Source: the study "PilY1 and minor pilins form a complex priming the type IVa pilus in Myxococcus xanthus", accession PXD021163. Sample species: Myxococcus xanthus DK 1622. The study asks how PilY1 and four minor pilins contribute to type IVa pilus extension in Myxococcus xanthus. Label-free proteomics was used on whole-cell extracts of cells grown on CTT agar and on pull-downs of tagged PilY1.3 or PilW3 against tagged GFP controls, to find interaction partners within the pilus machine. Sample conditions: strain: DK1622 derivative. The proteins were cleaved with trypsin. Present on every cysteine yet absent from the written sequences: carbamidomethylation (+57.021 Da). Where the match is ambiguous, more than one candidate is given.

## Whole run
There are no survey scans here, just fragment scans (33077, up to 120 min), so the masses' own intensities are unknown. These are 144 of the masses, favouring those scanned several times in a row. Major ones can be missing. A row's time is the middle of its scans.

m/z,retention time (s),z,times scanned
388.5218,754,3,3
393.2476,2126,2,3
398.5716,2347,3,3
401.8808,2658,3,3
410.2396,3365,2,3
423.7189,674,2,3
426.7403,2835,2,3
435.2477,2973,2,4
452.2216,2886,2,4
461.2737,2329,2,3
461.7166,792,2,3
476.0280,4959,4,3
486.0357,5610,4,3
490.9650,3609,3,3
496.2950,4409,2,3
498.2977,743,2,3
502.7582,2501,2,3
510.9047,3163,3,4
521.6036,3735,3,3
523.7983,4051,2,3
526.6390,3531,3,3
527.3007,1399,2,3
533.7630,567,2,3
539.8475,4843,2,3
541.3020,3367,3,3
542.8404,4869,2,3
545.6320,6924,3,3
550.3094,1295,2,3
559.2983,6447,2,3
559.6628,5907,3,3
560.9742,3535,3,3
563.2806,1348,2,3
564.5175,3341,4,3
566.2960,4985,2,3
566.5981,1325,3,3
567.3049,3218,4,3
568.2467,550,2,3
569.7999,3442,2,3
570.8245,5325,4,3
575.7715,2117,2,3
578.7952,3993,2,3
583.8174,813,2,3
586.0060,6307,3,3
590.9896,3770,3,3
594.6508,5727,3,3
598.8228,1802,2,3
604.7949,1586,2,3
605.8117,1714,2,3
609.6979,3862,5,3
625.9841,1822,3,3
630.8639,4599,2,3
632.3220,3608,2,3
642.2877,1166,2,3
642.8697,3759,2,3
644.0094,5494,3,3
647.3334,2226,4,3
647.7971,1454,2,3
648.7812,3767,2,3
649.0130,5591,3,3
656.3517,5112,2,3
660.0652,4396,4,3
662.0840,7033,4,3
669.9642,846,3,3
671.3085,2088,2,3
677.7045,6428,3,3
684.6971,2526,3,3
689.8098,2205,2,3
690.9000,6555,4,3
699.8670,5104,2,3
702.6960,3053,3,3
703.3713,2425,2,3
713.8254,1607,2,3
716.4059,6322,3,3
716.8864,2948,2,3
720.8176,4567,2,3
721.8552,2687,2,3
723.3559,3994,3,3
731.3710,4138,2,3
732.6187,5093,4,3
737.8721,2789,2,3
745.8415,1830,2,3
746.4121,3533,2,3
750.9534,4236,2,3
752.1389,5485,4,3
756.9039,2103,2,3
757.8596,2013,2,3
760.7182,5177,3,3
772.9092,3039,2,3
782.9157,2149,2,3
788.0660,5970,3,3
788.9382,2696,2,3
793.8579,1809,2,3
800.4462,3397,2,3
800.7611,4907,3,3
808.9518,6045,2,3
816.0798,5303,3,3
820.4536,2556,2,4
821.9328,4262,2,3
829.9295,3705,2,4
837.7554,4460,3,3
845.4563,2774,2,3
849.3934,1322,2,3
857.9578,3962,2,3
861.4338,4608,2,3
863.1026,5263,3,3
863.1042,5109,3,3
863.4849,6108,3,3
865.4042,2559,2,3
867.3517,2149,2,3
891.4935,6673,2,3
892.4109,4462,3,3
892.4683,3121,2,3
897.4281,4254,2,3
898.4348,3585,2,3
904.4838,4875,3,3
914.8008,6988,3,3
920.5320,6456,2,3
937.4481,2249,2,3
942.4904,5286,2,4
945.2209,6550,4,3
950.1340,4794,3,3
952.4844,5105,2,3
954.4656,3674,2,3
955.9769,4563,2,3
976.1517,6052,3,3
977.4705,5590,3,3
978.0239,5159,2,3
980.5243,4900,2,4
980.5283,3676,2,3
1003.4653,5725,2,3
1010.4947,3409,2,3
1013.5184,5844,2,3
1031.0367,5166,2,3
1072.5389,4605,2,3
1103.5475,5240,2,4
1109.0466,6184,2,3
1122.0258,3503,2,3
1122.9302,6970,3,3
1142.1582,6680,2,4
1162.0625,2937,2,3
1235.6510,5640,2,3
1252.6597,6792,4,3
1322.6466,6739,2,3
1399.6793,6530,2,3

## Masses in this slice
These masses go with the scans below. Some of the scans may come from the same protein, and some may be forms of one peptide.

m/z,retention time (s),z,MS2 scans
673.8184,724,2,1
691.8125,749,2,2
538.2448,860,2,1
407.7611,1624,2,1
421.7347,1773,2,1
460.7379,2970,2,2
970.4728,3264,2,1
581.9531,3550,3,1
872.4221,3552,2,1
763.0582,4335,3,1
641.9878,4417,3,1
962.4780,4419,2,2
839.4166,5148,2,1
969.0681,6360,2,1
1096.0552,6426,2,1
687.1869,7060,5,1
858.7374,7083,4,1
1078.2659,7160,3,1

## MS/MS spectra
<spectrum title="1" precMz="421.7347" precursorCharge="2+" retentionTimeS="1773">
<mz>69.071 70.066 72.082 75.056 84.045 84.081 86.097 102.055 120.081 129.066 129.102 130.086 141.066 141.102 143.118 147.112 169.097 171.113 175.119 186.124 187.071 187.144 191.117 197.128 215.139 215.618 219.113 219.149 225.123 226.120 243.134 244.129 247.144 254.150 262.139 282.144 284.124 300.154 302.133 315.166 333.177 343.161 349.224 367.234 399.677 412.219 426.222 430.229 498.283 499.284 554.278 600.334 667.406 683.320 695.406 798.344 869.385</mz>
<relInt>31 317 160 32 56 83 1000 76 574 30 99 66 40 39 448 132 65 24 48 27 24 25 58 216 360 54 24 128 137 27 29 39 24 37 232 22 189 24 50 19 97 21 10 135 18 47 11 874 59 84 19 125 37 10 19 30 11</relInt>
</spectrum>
Marked peaks: y1 +K 147.11; y2 +D 262.14; y3 +A 333.18; y4 +P 430.23; y4++ 215.62; y6 +GI 600.33; b2 +EL 243.13; b3 +G 300.15; y1-H2O 129.10; y1-NH3 130.09; y2-H2O 244.13; y3-H2O 315.17; y4-H2O 412.22; y7-H2O 695.41; b2-H2O 225.12; b3-H2O 282.14; a1 102.06; a2 215.14; internal-PA-CO 141.10; internal-LG-CO 143.12; internal-PA 169.10; internal-LG 171.11; internal-AD 187.07; internal-PAD 284.12; Imm-P 70.07; Imm-E-H2O 84.05; Imm-K-NH3 84.08; Imm-L/I 86.10
ID: ELGIPADK (99%)
Protein: acetyl-CoA C-acyltransferase (MXAN_5135, Q1D234)

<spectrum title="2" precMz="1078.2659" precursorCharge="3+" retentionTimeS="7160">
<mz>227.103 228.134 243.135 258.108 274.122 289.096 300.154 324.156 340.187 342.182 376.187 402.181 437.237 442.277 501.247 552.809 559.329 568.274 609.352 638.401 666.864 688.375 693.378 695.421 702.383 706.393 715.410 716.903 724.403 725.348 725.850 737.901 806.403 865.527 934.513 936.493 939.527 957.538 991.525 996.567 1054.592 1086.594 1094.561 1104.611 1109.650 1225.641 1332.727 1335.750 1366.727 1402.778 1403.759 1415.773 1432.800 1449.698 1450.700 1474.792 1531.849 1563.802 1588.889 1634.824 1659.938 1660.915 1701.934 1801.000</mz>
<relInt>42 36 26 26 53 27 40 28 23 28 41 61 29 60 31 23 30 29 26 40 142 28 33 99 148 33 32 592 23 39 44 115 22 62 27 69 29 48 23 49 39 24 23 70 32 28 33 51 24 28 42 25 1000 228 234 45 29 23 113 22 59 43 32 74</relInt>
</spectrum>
Marked peaks: y4 442.28; y6 +PV 638.40; y7 +G 695.42; y9 +GI 865.53; y10 +M 996.57; y11 +I 1109.65; y13 +PE 1335.75; y14 +P 1432.80; y14++ 716.90; y16 +GV 1588.89; y17 +A 1659.94; b2 +EL 243.14; b3 +G 300.15; b9 957.54; b10 +F 1104.61; b10++ 552.81; b11++ +I 609.35; b12 +D 1332.73; b12++ 666.86; b13 +A 1403.76; b13++ 702.38; b14 +A 1474.79; b14++ 737.90; b17 +VAG 1701.93; b18 +V 1801.00; y14-NH3 1415.77; b9-H2O 939.53; b10-H2O 1086.59; b13-H2O++ 693.38; internal-PE 227.10; internal-VAG 228.13; internal-DAA 258.11; internal-PPE 324.16; internal-PEI 340.19; internal-FID 376.19; internal-PPEI 437.24
ID: ELGVKPLGYFIDAAVAGVPPEIMGIGPVPAVR (99%)
Protein: acetyl-CoA C-acyltransferase (MXAN_5135, Q1D234)

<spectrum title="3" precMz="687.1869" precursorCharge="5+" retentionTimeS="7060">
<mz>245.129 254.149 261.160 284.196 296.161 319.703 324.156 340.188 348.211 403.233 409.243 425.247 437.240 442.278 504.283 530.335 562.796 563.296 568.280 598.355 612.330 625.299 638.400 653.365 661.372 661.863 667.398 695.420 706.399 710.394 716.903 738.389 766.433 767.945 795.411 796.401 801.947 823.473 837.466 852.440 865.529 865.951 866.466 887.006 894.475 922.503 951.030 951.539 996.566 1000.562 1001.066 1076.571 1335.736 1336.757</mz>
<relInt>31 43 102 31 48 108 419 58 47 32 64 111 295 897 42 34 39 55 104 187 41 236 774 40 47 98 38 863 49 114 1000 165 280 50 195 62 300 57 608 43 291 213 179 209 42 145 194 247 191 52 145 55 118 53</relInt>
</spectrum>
Against scan 2, the neutral mass is about 199.12 Da heavier. Shared peaks include that scan's y4, y6, y7, y9, y10, y13 and y14++. Shifted by that mass, divided by the ion's charge: scan 2's b12++ to 766.43 (b14++ here), b13++ to 801.95 (b15++ here), b14++ to 837.47 (b16++ here).
Marked peaks: y4 442.28; y6 +PV 638.40; y6++ 319.70; y7 +G 695.42; y7++ 348.21; y9 +GI 865.53; y10 +M 996.57; y13 +PEI 1335.74; y14++ +P 716.90; b6 598.36; b14++ 766.43; b15++ +A 801.95; b16++ +A 837.47; b17++ +V 887.01; b19++ +AG 951.03; b20++ +V 1000.56; internal-GVP 254.15; internal-FI 261.16; internal-PPE 324.16; internal-PEI 340.19; internal-PPEI 437.24; internal-PPEIM 568.28; internal-PPEIMG 625.30; b19++ M+1 951.54
ID: AKELGVKPLGYFIDAAVAGVPPEIMGIGPVPAVR (90%)
Protein: acetyl-CoA C-acyltransferase (MXAN_5135, Q1D234)

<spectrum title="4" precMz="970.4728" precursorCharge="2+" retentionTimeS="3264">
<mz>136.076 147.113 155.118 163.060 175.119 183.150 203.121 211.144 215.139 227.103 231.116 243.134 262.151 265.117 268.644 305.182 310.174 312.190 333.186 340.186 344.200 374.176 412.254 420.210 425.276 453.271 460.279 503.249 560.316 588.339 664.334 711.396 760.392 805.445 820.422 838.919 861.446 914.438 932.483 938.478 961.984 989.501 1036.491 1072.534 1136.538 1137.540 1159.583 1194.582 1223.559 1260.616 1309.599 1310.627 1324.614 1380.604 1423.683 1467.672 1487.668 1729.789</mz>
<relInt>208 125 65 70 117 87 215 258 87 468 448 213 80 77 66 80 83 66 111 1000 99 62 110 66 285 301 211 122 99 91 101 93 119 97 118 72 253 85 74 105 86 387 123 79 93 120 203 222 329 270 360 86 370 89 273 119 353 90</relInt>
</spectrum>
Marked peaks: y1 +R 175.12; y2 +S 262.15; y3 +A 333.19; y5 +NI 560.32; y7 +AE 760.39; y8 +T 861.45; y9 +A 932.48; y10 +G 989.50; y11 +M[+15.9949] 1136.54; y12 +S 1223.56; y13 +T 1324.61; y14 +Y 1487.67; y16 +EI 1729.79; b2 +LP 211.14; b3 +E 340.19; b4 +I 453.27; y11-CH4SO 1072.53; y13-CH4SO 1260.62; y14-CH4SO 1423.68; a2 183.15; a3 312.19; a4 425.28; parent-CH4SO++ 938.48; internal-EI-CO 215.14; internal-PE 227.10; internal-EI 243.13; internal-YT 265.12; internal-PEIY 503.25; Imm-Y 136.08; y11 M+1 1137.54
ID: LPEIYTSM[+15.9949]GATAENIASR (99%)
Protein: acetyl-CoA C-acyltransferase (MXAN_5135, Q1D234)

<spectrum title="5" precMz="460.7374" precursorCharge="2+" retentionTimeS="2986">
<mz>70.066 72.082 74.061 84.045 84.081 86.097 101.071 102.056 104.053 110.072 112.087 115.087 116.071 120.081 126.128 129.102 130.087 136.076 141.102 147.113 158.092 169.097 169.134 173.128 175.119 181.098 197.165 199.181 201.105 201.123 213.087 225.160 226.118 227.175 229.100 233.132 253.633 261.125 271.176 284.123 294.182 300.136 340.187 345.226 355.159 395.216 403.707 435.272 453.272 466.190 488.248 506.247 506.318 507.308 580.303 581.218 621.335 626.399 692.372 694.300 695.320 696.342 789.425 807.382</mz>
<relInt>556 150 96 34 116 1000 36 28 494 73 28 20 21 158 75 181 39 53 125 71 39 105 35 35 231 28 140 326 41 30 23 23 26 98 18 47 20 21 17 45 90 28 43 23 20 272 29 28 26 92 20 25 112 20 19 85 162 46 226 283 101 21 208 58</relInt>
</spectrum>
Marked peaks: y1 +R 175.12; y3 +FL 435.27; y5 +DA 621.34; y6 +A 692.37; y7 +P 789.43; y7++ 395.22; b2 +MP 229.10; b3 +A 300.14; y1-NH3 158.09; y2-NH3 271.18; a2 201.11; internal-PA-CO 141.10; internal-PA 169.10; internal-PAD 284.12; internal-PADA 355.16; Imm-P 70.07; Imm-L/I 86.10; Imm-M 104.05; Imm-R-NH3 112.09; Imm-F 120.08
ID: MPADAFLR (99%)
Protein: Uncharacterized protein (MXAN_6650, Q1CXV6)
Likely co-fragmented peptide: LLLDCMR, 2+, precursor 460.74. Ions: b2 227.18; y3 466.19; y4 581.22; y5 694.30; y6 807.38

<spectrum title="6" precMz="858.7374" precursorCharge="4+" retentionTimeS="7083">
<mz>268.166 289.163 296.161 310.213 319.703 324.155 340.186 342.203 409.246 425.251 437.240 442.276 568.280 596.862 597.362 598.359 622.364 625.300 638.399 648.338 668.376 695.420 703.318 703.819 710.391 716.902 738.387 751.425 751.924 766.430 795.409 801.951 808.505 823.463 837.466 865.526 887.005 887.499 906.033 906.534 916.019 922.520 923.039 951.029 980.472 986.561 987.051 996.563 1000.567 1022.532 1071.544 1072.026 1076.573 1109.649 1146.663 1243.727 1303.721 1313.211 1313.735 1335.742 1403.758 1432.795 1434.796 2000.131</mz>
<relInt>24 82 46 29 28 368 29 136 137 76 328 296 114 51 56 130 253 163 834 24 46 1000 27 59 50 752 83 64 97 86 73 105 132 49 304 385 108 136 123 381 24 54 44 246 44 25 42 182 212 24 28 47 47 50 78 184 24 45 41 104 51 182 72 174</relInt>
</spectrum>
Same neutral mass as scan 3, in a different charge state and at about the same time. Shared peaks include scan 3's y4, y6, y6++, y7, y9, y10, y13 and y14++.
Marked peaks: y4 442.28; y6 +PV 638.40; y6++ 319.70; y7 +G 695.42; y8 +I 808.51; y9 +G 865.53; y10 +M 996.56; y11 +I 1109.65; y13 +PE 1335.74; y13++ 668.38; y14 +P 1432.80; y14++ 716.90; b6 598.36; b14++ 766.43; b15++ +A 801.95; b16++ +A 837.47; b17++ +V 887.01; b18++ +A 922.52; b19++ +G 951.03; b20 +V 2000.13; b20++ 1000.57; y4-NH3 425.25; internal-PLG 268.17; internal-PPE 324.16; internal-PEI 340.19; internal-PPEI 437.24; internal-PPEIM 568.28; internal-PPEIMG 625.30; b17++ M+1 887.50
ID: AKELGVKPLGYFIDAAVAGVPPEIMGIGPVPAVR (99%)
Protein: acetyl-CoA C-acyltransferase (MXAN_5135, Q1D234)

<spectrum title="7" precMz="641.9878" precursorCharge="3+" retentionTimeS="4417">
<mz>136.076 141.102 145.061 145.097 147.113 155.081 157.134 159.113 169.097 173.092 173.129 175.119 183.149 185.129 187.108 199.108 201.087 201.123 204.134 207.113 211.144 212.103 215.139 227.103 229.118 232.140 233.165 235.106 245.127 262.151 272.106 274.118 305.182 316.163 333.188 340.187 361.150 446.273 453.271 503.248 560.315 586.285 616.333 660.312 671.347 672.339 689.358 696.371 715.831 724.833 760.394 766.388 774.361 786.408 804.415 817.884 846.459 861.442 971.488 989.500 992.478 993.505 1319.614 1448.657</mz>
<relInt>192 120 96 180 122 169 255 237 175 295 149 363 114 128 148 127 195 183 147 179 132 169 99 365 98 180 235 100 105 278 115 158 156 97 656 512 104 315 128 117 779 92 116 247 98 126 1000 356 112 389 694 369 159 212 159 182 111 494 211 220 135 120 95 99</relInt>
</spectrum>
Compared with scan 4, this peptide measures about 15.99 Da lighter. Recurring here: scan 4's b4, y1, y2, y3, y5, y7, y8 and y10.
Marked peaks: y1 +R 175.12; y2 +S 262.15; y3 +A 333.19; y4 +I 446.27; y5 +N 560.32; y6 +E 689.36; y7 +A 760.39; y8 +T 861.44; y10 +GA 989.50; b2 +LP 211.14; b3 +E 340.19; b4 +I 453.27; b5 +Y 616.33; b7 +TS 804.42; b9 +MG 992.48; y2-NH3 245.13; y3-NH3 316.16; y6-H2O 671.35; y10-H2O 971.49; b7-H2O 786.41; a2 183.15; internal-AT-CO 145.10; internal-AT-H2O 155.08; internal-IA-CO 157.13; internal-AT 173.09; internal-IA 185.13; internal-PE-CO 199.11; internal-AE 201.09; internal-PE 227.10; internal-PEIY 503.25; Imm-Y 136.08
ID: LPEIYTSMGATAENIASR (99%)
Protein: acetyl-CoA C-acyltransferase (MXAN_5135, Q1D234)

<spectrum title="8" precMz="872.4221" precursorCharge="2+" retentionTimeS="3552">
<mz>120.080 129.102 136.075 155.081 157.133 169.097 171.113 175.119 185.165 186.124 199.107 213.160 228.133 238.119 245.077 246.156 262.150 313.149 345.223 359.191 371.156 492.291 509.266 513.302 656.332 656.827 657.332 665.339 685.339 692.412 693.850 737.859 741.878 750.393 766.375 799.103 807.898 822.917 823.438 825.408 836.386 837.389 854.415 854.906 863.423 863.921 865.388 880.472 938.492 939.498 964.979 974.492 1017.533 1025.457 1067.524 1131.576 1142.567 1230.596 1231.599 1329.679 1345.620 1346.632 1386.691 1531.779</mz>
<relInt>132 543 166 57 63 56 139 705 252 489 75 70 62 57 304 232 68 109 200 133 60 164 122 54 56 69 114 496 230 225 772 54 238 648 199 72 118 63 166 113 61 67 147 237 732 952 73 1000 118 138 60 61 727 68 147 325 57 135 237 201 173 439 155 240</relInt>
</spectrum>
Marked peaks: y1 +R 175.12; y2 +A 246.16; y3 +V 345.22; y4 +F 492.29; y6 +SL 692.41; y7 +M 823.44; y8 +G 880.47; y9 +H 1017.53; y9++ 509.27; y10 +N 1131.58; y12 +PT 1329.68; y12++ 665.34; y13 +G 1386.69; y13++ 693.85; y14++ +L 750.39; y15++ +D 807.90; b2 +ED 245.08; y12-H2O++ 656.33; y12-NH3++ 656.83; y13-NH3++ 685.34; y14-NH3++ 741.88; parent-H2O++ 863.42; parent-NH3++ 863.92; internal-GP 155.08; internal-LG 171.11; internal-PT 199.11; internal-PTN 313.15; Imm-F 120.08
ID: EDLGPTNHGMSLFVAR (90%)
Protein: non-specific serine/threonine protein kinase (MXAN_4841, Q1D2X1)

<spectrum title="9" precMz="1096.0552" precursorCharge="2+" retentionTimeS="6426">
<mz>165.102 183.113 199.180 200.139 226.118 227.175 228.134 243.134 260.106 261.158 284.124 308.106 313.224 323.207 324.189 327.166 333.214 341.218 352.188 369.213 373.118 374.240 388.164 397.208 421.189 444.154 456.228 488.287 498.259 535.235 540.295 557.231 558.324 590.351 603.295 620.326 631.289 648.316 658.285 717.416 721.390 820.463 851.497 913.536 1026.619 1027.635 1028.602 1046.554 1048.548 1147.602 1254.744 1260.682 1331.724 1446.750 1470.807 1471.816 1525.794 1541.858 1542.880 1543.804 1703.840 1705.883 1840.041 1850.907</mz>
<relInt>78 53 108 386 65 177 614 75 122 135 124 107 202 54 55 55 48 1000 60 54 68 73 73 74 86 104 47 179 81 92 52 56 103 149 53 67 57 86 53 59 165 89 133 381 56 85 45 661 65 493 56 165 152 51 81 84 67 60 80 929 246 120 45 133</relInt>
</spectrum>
Marked peaks: y3 +SVK 333.21; y6 +GSL 590.35; y7 +M 721.39; y8 +V 820.46; y10 +PE 1046.55; y11 +T 1147.60; y12 +I 1260.68; y13 +A 1331.72; y14 +D 1446.75; y15 +P 1543.80; y16 +C 1703.84; y17 +F 1850.91; b2 +NL 228.13; b3 +L 341.22; b4 +F 488.29; b5 +C 648.32; y15-H2O 1525.79; b3-H2O 323.21; b3-NH3 324.19; b5-NH3 631.29; a2 200.14; a3 313.22; a5 620.33; internal-LL-CO 199.18; internal-LL 227.18; internal-LF 261.16; internal-PDA 284.12; internal-FC 308.11; internal-CPD 373.12; internal-PDAI 397.21; internal-LFC 421.19; internal-CPDA 444.15; internal-PDAIT 498.26
ID: NLLFCPDAITPEVMGSLSVK (90%)
Protein: non-specific serine/threonine protein kinase (MXAN_4841, Q1D2X1)

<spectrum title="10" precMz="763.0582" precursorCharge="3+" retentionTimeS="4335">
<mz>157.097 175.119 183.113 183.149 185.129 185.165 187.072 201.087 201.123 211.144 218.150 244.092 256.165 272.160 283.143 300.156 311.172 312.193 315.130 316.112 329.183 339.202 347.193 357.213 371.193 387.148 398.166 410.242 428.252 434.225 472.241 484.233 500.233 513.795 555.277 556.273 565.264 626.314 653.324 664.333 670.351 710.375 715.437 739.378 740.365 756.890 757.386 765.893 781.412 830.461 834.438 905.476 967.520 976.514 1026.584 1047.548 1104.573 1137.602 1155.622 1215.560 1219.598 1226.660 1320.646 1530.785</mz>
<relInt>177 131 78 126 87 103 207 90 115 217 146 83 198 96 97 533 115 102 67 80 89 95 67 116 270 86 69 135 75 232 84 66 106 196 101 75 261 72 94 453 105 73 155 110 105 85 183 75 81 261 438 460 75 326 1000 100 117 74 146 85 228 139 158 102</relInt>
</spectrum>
Marked peaks: y2 +AK 218.15; y3 +E 347.19; y4 +S 434.23; y5 +M 565.26; y6 +V 664.33; y8 +AV 834.44; y9 +A 905.48; y10 +A 976.51; y11 +A 1047.55; y12 +G 1104.57; y13 +D 1219.60; y14 +T 1320.65; y16 +PL 1530.79; y16++ 765.89; b2 +GV 157.10; b3 +V 256.17; b4 +T 357.21; b5 +A 428.25; b8 +GNA 670.35; b9 +S 757.39; b11 +PL 967.52; y2-NH3 201.12; y3-H2O 329.18; y16-H2O++ 756.89; b4-H2O 339.20; b5-H2O 410.24; b8-NH3 653.32; b9-H2O 739.38; b9-NH3 740.37; internal-PL-CO 183.15; internal-EA 201.09; internal-PL 211.14; internal-DGA 244.09; internal-VTA 272.16; internal-PLT 312.19; internal-DGAA 315.13; internal-PLTDGA 555.28
ID: GVVTAGNASPLTDGAAAAVVMSEAK (99%)
Protein: acetyl-CoA C-acyltransferase (MXAN_5135, Q1D234)

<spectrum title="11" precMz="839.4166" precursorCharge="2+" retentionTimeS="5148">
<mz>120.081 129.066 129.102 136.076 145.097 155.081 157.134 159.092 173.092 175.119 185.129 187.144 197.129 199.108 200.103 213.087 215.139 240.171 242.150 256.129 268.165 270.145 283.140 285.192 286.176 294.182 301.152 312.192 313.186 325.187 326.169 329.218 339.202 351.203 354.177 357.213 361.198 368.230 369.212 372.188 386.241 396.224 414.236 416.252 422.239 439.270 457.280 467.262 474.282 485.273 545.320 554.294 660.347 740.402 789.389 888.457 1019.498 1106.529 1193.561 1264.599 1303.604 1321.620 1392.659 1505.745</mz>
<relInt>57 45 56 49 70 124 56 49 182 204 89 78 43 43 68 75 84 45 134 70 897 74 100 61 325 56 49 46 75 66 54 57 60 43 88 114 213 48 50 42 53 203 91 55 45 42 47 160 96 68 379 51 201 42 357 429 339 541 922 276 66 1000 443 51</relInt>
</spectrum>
Marked peaks: y1 +R 175.12; y2 +W 361.20; y3 +I 474.28; y4 +A 545.32; y5 +D 660.35; y6 +E 789.39; y7 +V 888.46; y8 +M 1019.50; y9 +S 1106.53; y10 +S 1193.56; y11 +A 1264.60; y12 +G 1321.62; y13 +A 1392.66; y14 +L 1505.75; b2 +AT 173.09; b3 +L 286.18; b4 +A 357.21; b5 +G 414.24; b6 +A 485.27; y12-H2O 1303.60; b2-H2O 155.08; b3-H2O 268.17; b4-H2O 339.20; b5-H2O 396.22; b6-H2O 467.26; b7-H2O 554.29; a2 145.10; a4 329.22; a5 386.24; a6 457.28; internal-AG 129.07; internal-LA-CO 157.13; internal-LA 185.13; internal-TL-CO 187.14; internal-TL-H2O 197.13; internal-AGA 200.10; internal-TL 215.14; internal-LAG 242.15; internal-LAGA 313.19; Imm-W 159.09
ID: ATLAGASSMVEDAIWR (99%)
Protein: non-specific serine/threonine protein kinase (MXAN_4841, Q1D2X1)

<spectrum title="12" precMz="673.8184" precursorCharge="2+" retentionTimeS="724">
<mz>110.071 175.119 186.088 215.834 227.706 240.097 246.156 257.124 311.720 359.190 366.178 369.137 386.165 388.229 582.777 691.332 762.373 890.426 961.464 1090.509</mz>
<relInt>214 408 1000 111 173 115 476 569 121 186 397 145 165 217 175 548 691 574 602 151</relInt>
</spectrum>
Marked peaks: y1 +R 175.12; y2 +A 246.16; y4 +AA 388.23; y7 +SSE 691.33; y8 +A 762.37; y9 +Q 890.43; y10 +A 961.46; y11 +E 1090.51; b2 +AN 186.09; b3 +A 257.12; b4 +E 386.17; b3-NH3 240.10; b4-NH3 369.14
ID: ANAEAQASSEAAAR (99%)
Protein: Response regulator receiver domain/DnaJ domain protein (MXAN_1429, Q1DCD7)

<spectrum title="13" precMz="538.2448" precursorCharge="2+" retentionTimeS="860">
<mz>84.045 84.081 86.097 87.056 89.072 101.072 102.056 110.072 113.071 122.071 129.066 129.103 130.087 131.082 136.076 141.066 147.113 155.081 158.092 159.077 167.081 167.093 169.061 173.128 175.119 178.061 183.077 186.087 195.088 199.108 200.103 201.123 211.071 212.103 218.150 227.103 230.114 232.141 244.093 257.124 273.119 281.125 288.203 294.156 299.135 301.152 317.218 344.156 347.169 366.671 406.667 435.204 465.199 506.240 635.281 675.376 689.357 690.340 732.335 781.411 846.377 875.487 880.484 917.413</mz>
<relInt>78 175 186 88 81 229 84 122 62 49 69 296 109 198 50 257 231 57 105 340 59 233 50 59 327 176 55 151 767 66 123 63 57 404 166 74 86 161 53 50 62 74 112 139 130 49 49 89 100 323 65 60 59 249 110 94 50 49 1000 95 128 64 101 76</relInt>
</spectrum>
Marked peaks: y1 +R 175.12; y3 +ME 435.20; y4 +A 506.24; y5 +E 635.28; y6 +P 732.34; y6++ 366.67; y7 +N 846.38; y8 +A 917.41; b2 +AS 159.08; b3 +A 230.11; b4 +N 344.16; y1-NH3 158.09; b2-H2O 141.07; b3-H2O 212.10; a2 131.08; internal-AN 186.09; internal-PE-CO 199.11; internal-PE 227.10; internal-SAN 273.12; Imm-E-H2O 84.05; Imm-N 87.06; Imm-E 102.06
ID: ASANPEAMER (99%)
Protein: acetyl-CoA C-acyltransferase (MXAN_5135, Q1D234)

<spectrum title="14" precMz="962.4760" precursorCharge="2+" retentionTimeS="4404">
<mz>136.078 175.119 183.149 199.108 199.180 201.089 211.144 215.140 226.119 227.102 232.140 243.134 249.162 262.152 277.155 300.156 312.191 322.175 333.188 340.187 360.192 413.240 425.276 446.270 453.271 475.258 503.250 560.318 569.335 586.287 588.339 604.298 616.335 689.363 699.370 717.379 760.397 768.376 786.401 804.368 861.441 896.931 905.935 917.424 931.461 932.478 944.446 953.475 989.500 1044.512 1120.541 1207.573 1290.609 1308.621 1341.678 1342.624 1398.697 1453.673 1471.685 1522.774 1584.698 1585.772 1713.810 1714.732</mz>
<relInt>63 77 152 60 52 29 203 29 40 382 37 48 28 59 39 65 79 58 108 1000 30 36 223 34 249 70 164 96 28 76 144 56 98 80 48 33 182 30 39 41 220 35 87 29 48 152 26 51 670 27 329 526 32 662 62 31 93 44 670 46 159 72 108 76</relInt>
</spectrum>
The same neutral mass as scan 7, at another charge and at about the same time. Recurring here: that scan's y2, y3, y4, y5, y6, y7, y8 and y10.
Marked peaks: y1 +R 175.12; y2 +S 262.15; y3 +A 333.19; y4 +I 446.27; y5 +N 560.32; y6 +E 689.36; y7 +A 760.40; y8 +T 861.44; y9 +A 932.48; y10 +G 989.50; y11 +M 1120.54; y12 +S 1207.57; y13 +T 1308.62; y14 +Y 1471.69; y16 +EI 1713.81; y17++ +P 905.94; b2 +LP 211.14; b3 +E 340.19; b4 +I 453.27; b5 +Y 616.34; b6 +T 717.38; y13-H2O 1290.61; y14-H2O 1453.67; y17-H2O++ 896.93; b3-H2O 322.18; b6-H2O 699.37; b7-H2O 786.40; a2 183.15; a3 312.19; a4 425.28; a5 588.34; parent-H2O++ 953.48; internal-PE-CO 199.11; internal-AE 201.09; internal-EI-CO 215.14; internal-PE 227.10; internal-EI 243.13; internal-IY-CO 249.16; internal-IY 277.16; internal-PEIY 503.25; internal-PEIYT 604.30; Imm-Y 136.08
ID: LPEIYTSMGATAENIASR (99%)
Protein: acetyl-CoA C-acyltransferase (MXAN_5135, Q1D234)

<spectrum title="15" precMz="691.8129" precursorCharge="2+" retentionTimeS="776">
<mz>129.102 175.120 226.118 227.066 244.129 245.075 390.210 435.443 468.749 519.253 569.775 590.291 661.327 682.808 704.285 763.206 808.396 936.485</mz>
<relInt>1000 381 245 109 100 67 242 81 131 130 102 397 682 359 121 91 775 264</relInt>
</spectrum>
Marked peaks: y1 +R 175.12; y3 +SQ 390.21; y4 +E 519.25; y5 +A 590.29; y6 +A 661.33; y7 +F 808.40; y8 +K 936.49; y8++ 468.75; y10++ +SD 569.78; b2 +ED 245.08; b2-H2O 227.07; b6-H2O 704.29; parent-H2O++ 682.81; internal-DK 244.13
ID: EDSDKFAAESQR (99%)
Protein: acetyl-CoA C-acyltransferase (MXAN_5135, Q1D234)

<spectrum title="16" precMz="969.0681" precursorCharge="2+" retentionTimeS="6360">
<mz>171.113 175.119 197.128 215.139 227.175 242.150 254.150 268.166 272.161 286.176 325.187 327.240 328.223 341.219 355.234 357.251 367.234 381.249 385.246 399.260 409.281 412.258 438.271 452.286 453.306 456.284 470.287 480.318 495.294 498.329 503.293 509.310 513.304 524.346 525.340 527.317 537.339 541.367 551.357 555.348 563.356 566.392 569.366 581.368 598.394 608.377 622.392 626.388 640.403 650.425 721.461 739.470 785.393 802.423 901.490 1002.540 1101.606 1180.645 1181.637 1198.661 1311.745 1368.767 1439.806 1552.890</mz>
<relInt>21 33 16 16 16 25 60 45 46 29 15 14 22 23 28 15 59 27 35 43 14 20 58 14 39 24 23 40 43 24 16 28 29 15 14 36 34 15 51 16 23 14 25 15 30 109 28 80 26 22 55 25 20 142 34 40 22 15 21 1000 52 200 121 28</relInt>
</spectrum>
Marked peaks: y1 +R 175.12; y4 +TIN 503.29; y7 +PAM 802.42; y8 +V 901.49; y9 +T 1002.54; y10 +V 1101.61; y11 +P 1198.66; y12 +L 1311.75; y13 +G 1368.77; y14 +A 1439.81; y15 +L 1552.89; b2 +VA 171.11; b3 +T 272.16; b4 +L 385.25; b5 +L 498.33; b6 +A 569.37; b7 +G 626.39; b8 +L 739.47; y7-NH3 785.39; y11-H2O 1180.65; y11-NH3 1181.64; b3-H2O 254.15; b4-H2O 367.23; b5-H2O 480.32; b6-H2O 551.36; b7-H2O 608.38; b8-H2O 721.46; a4 357.25; a7 598.39; internal-PV 197.13; internal-TL 215.14; internal-LL 227.18; internal-LAG 242.15; internal-GLP 268.17; internal-ATL 286.18; internal-TLL 328.22; internal-LLAG 355.23; internal-ATLL 399.26
ID: VATLLAGLPVTVPAMTINR (99%)
Protein: acetyl-CoA C-acyltransferase (MXAN_5135, Q1D234)

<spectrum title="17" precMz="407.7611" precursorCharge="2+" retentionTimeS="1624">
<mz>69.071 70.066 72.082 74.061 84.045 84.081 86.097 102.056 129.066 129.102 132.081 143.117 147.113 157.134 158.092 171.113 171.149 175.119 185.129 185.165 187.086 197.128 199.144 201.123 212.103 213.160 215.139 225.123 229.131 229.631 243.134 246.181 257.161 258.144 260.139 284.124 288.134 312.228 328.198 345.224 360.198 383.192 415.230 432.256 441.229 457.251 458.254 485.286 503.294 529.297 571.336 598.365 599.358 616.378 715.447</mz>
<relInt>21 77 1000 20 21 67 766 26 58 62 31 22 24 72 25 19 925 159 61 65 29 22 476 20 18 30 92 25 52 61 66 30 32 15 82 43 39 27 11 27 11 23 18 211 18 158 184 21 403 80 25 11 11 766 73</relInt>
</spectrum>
Marked peaks: y1 +R 175.12; y3 +AV 345.22; y4 +S 432.26; y5 +A 503.29; y6 +I 616.38; y7 +V 715.45; b2 +VV 199.14; b3 +I 312.23; y1-NH3 158.09; y2-NH3 257.16; y3-NH3 328.20; y4-NH3 415.23; y5-H2O 485.29; y6-H2O 598.37; a2 171.15; internal-AV-CO 143.12; internal-IA-CO 157.13; internal-AV 171.11; internal-IA 185.13; internal-VI-CO 185.17; internal-VI 213.16; internal-SAV 258.14; Imm-V 72.08; Imm-L/I 86.10
ID: VVIASAVR (99%)
Protein: acetyl-CoA C-acyltransferase (MXAN_5135, Q1D234)

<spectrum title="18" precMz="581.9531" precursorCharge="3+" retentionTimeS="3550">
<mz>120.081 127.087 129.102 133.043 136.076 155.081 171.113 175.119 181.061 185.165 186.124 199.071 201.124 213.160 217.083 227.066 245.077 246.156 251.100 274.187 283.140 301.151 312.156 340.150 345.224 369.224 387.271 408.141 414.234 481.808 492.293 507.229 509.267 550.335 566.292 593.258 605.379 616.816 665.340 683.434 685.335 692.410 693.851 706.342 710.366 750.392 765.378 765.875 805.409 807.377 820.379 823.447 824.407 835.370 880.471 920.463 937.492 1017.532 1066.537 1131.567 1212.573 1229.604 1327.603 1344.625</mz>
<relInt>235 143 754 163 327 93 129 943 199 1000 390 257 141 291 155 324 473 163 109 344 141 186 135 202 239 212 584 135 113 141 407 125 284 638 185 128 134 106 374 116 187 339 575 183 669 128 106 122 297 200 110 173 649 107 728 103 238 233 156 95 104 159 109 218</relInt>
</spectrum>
Same neutral mass as scan 8, at another charge and at about the same time. Recurring here: that scan's y7, y8, y9, y9++, y10, y12++, y13++ and y14++.
Marked peaks: y1 +R 175.12; y2 +A 246.16; y3 +V 345.22; y4 +F 492.29; y5 +L 605.38; y6 +S 692.41; y7 +M 823.45; y8 +G 880.47; y9 +H 1017.53; y9++ 509.27; y10 +N 1131.57; y10++ 566.29; y11++ +T 616.82; y12++ +P 665.34; y13++ +G 693.85; y14++ +L 750.39; b2 +ED 245.08; y13-NH3++ 685.34; b2-H2O 227.07; b3-H2O 340.15; a2 217.08; internal-PTNHG 507.23; Imm-F 120.08
ID: EDLGPTNHGMSLFVAR (99%)
Protein: non-specific serine/threonine protein kinase (MXAN_4841, Q1D2X1)
Likely co-fragmented peptide: VLGKDYELNCYLVR, 3+, precursor 581.30. Ions: b2 213.16; y2 274.19; y3 387.27; y4 550.34; y5 710.37; b7 805.41; y6 824.41; y7 937.49; y8 1066.54; y9 1229.60; y10 1344.63

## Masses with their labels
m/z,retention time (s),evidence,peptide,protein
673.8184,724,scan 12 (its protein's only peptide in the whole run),ANAEAQASSEAAAR,Response regulator receiver domain/DnaJ domain protein (Q1DCD7) (rests on one peptide)
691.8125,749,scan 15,EDSDKFAAESQR,acetyl-CoA C-acyltransferase (Q1D234)
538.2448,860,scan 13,ASANPEAMER,acetyl-CoA C-acyltransferase (Q1D234)
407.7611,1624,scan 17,VVIASAVR,acetyl-CoA C-acyltransferase (Q1D234)
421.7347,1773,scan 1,ELGIPADK,acetyl-CoA C-acyltransferase (Q1D234)
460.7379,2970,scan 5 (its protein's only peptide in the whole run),MPADAFLR,Uncharacterized protein (Q1CXV6) (rests on one peptide)
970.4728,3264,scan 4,LPEIYTSM[+15.9949]GATAENIASR,acetyl-CoA C-acyltransferase (Q1D234)
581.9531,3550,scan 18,EDLGPTNHGMSLFVAR,non-specific serine/threonine protein kinase (Q1D2X1)
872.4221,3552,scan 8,EDLGPTNHGMSLFVAR,non-specific serine/threonine protein kinase (Q1D2X1)
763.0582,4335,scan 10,GVVTAGNASPLTDGAAAAVVMSEAK,acetyl-CoA C-acyltransferase (Q1D234)
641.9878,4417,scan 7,LPEIYTSMGATAENIASR,acetyl-CoA C-acyltransferase (Q1D234)
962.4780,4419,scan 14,LPEIYTSMGATAENIASR,acetyl-CoA C-acyltransferase (Q1D234)
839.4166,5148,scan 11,ATLAGASSMVEDAIWR,non-specific serine/threonine protein kinase (Q1D2X1)
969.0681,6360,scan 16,VATLLAGLPVTVPAMTINR,acetyl-CoA C-acyltransferase (Q1D234)
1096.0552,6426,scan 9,NLLFCPDAITPEVMGSLSVK,non-specific serine/threonine protein kinase (Q1D2X1)
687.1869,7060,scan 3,AKELGVKPLGYFIDAAVAGVPPEIMGIGPVPAVR,acetyl-CoA C-acyltransferase (Q1D234)
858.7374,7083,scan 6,AKELGVKPLGYFIDAAVAGVPPEIMGIGPVPAVR,acetyl-CoA C-acyltransferase (Q1D234)
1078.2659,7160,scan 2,ELGVKPLGYFIDAAVAGVPPEIMGIGPVPAVR,acetyl-CoA C-acyltransferase (Q1D234)

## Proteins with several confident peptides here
- Scans 1, 2, 3, 4, 6, 7, 10, 13, 14, 15, 16 and 17: 9 peptides of acetyl-CoA C-acyltransferase (MXAN_5135, Q1D234). These scans cover residues 14-21, 81-99, 141-168, 174-185, 245-303 and 335-342 of its 399 residues.
- Scans 8, 9, 11 and 18: 3 peptides of non-specific serine/threonine protein kinase (MXAN_4841, Q1D2X1). These scans cover residues 47-62, 262-281 and 293-308 of its 404 residues.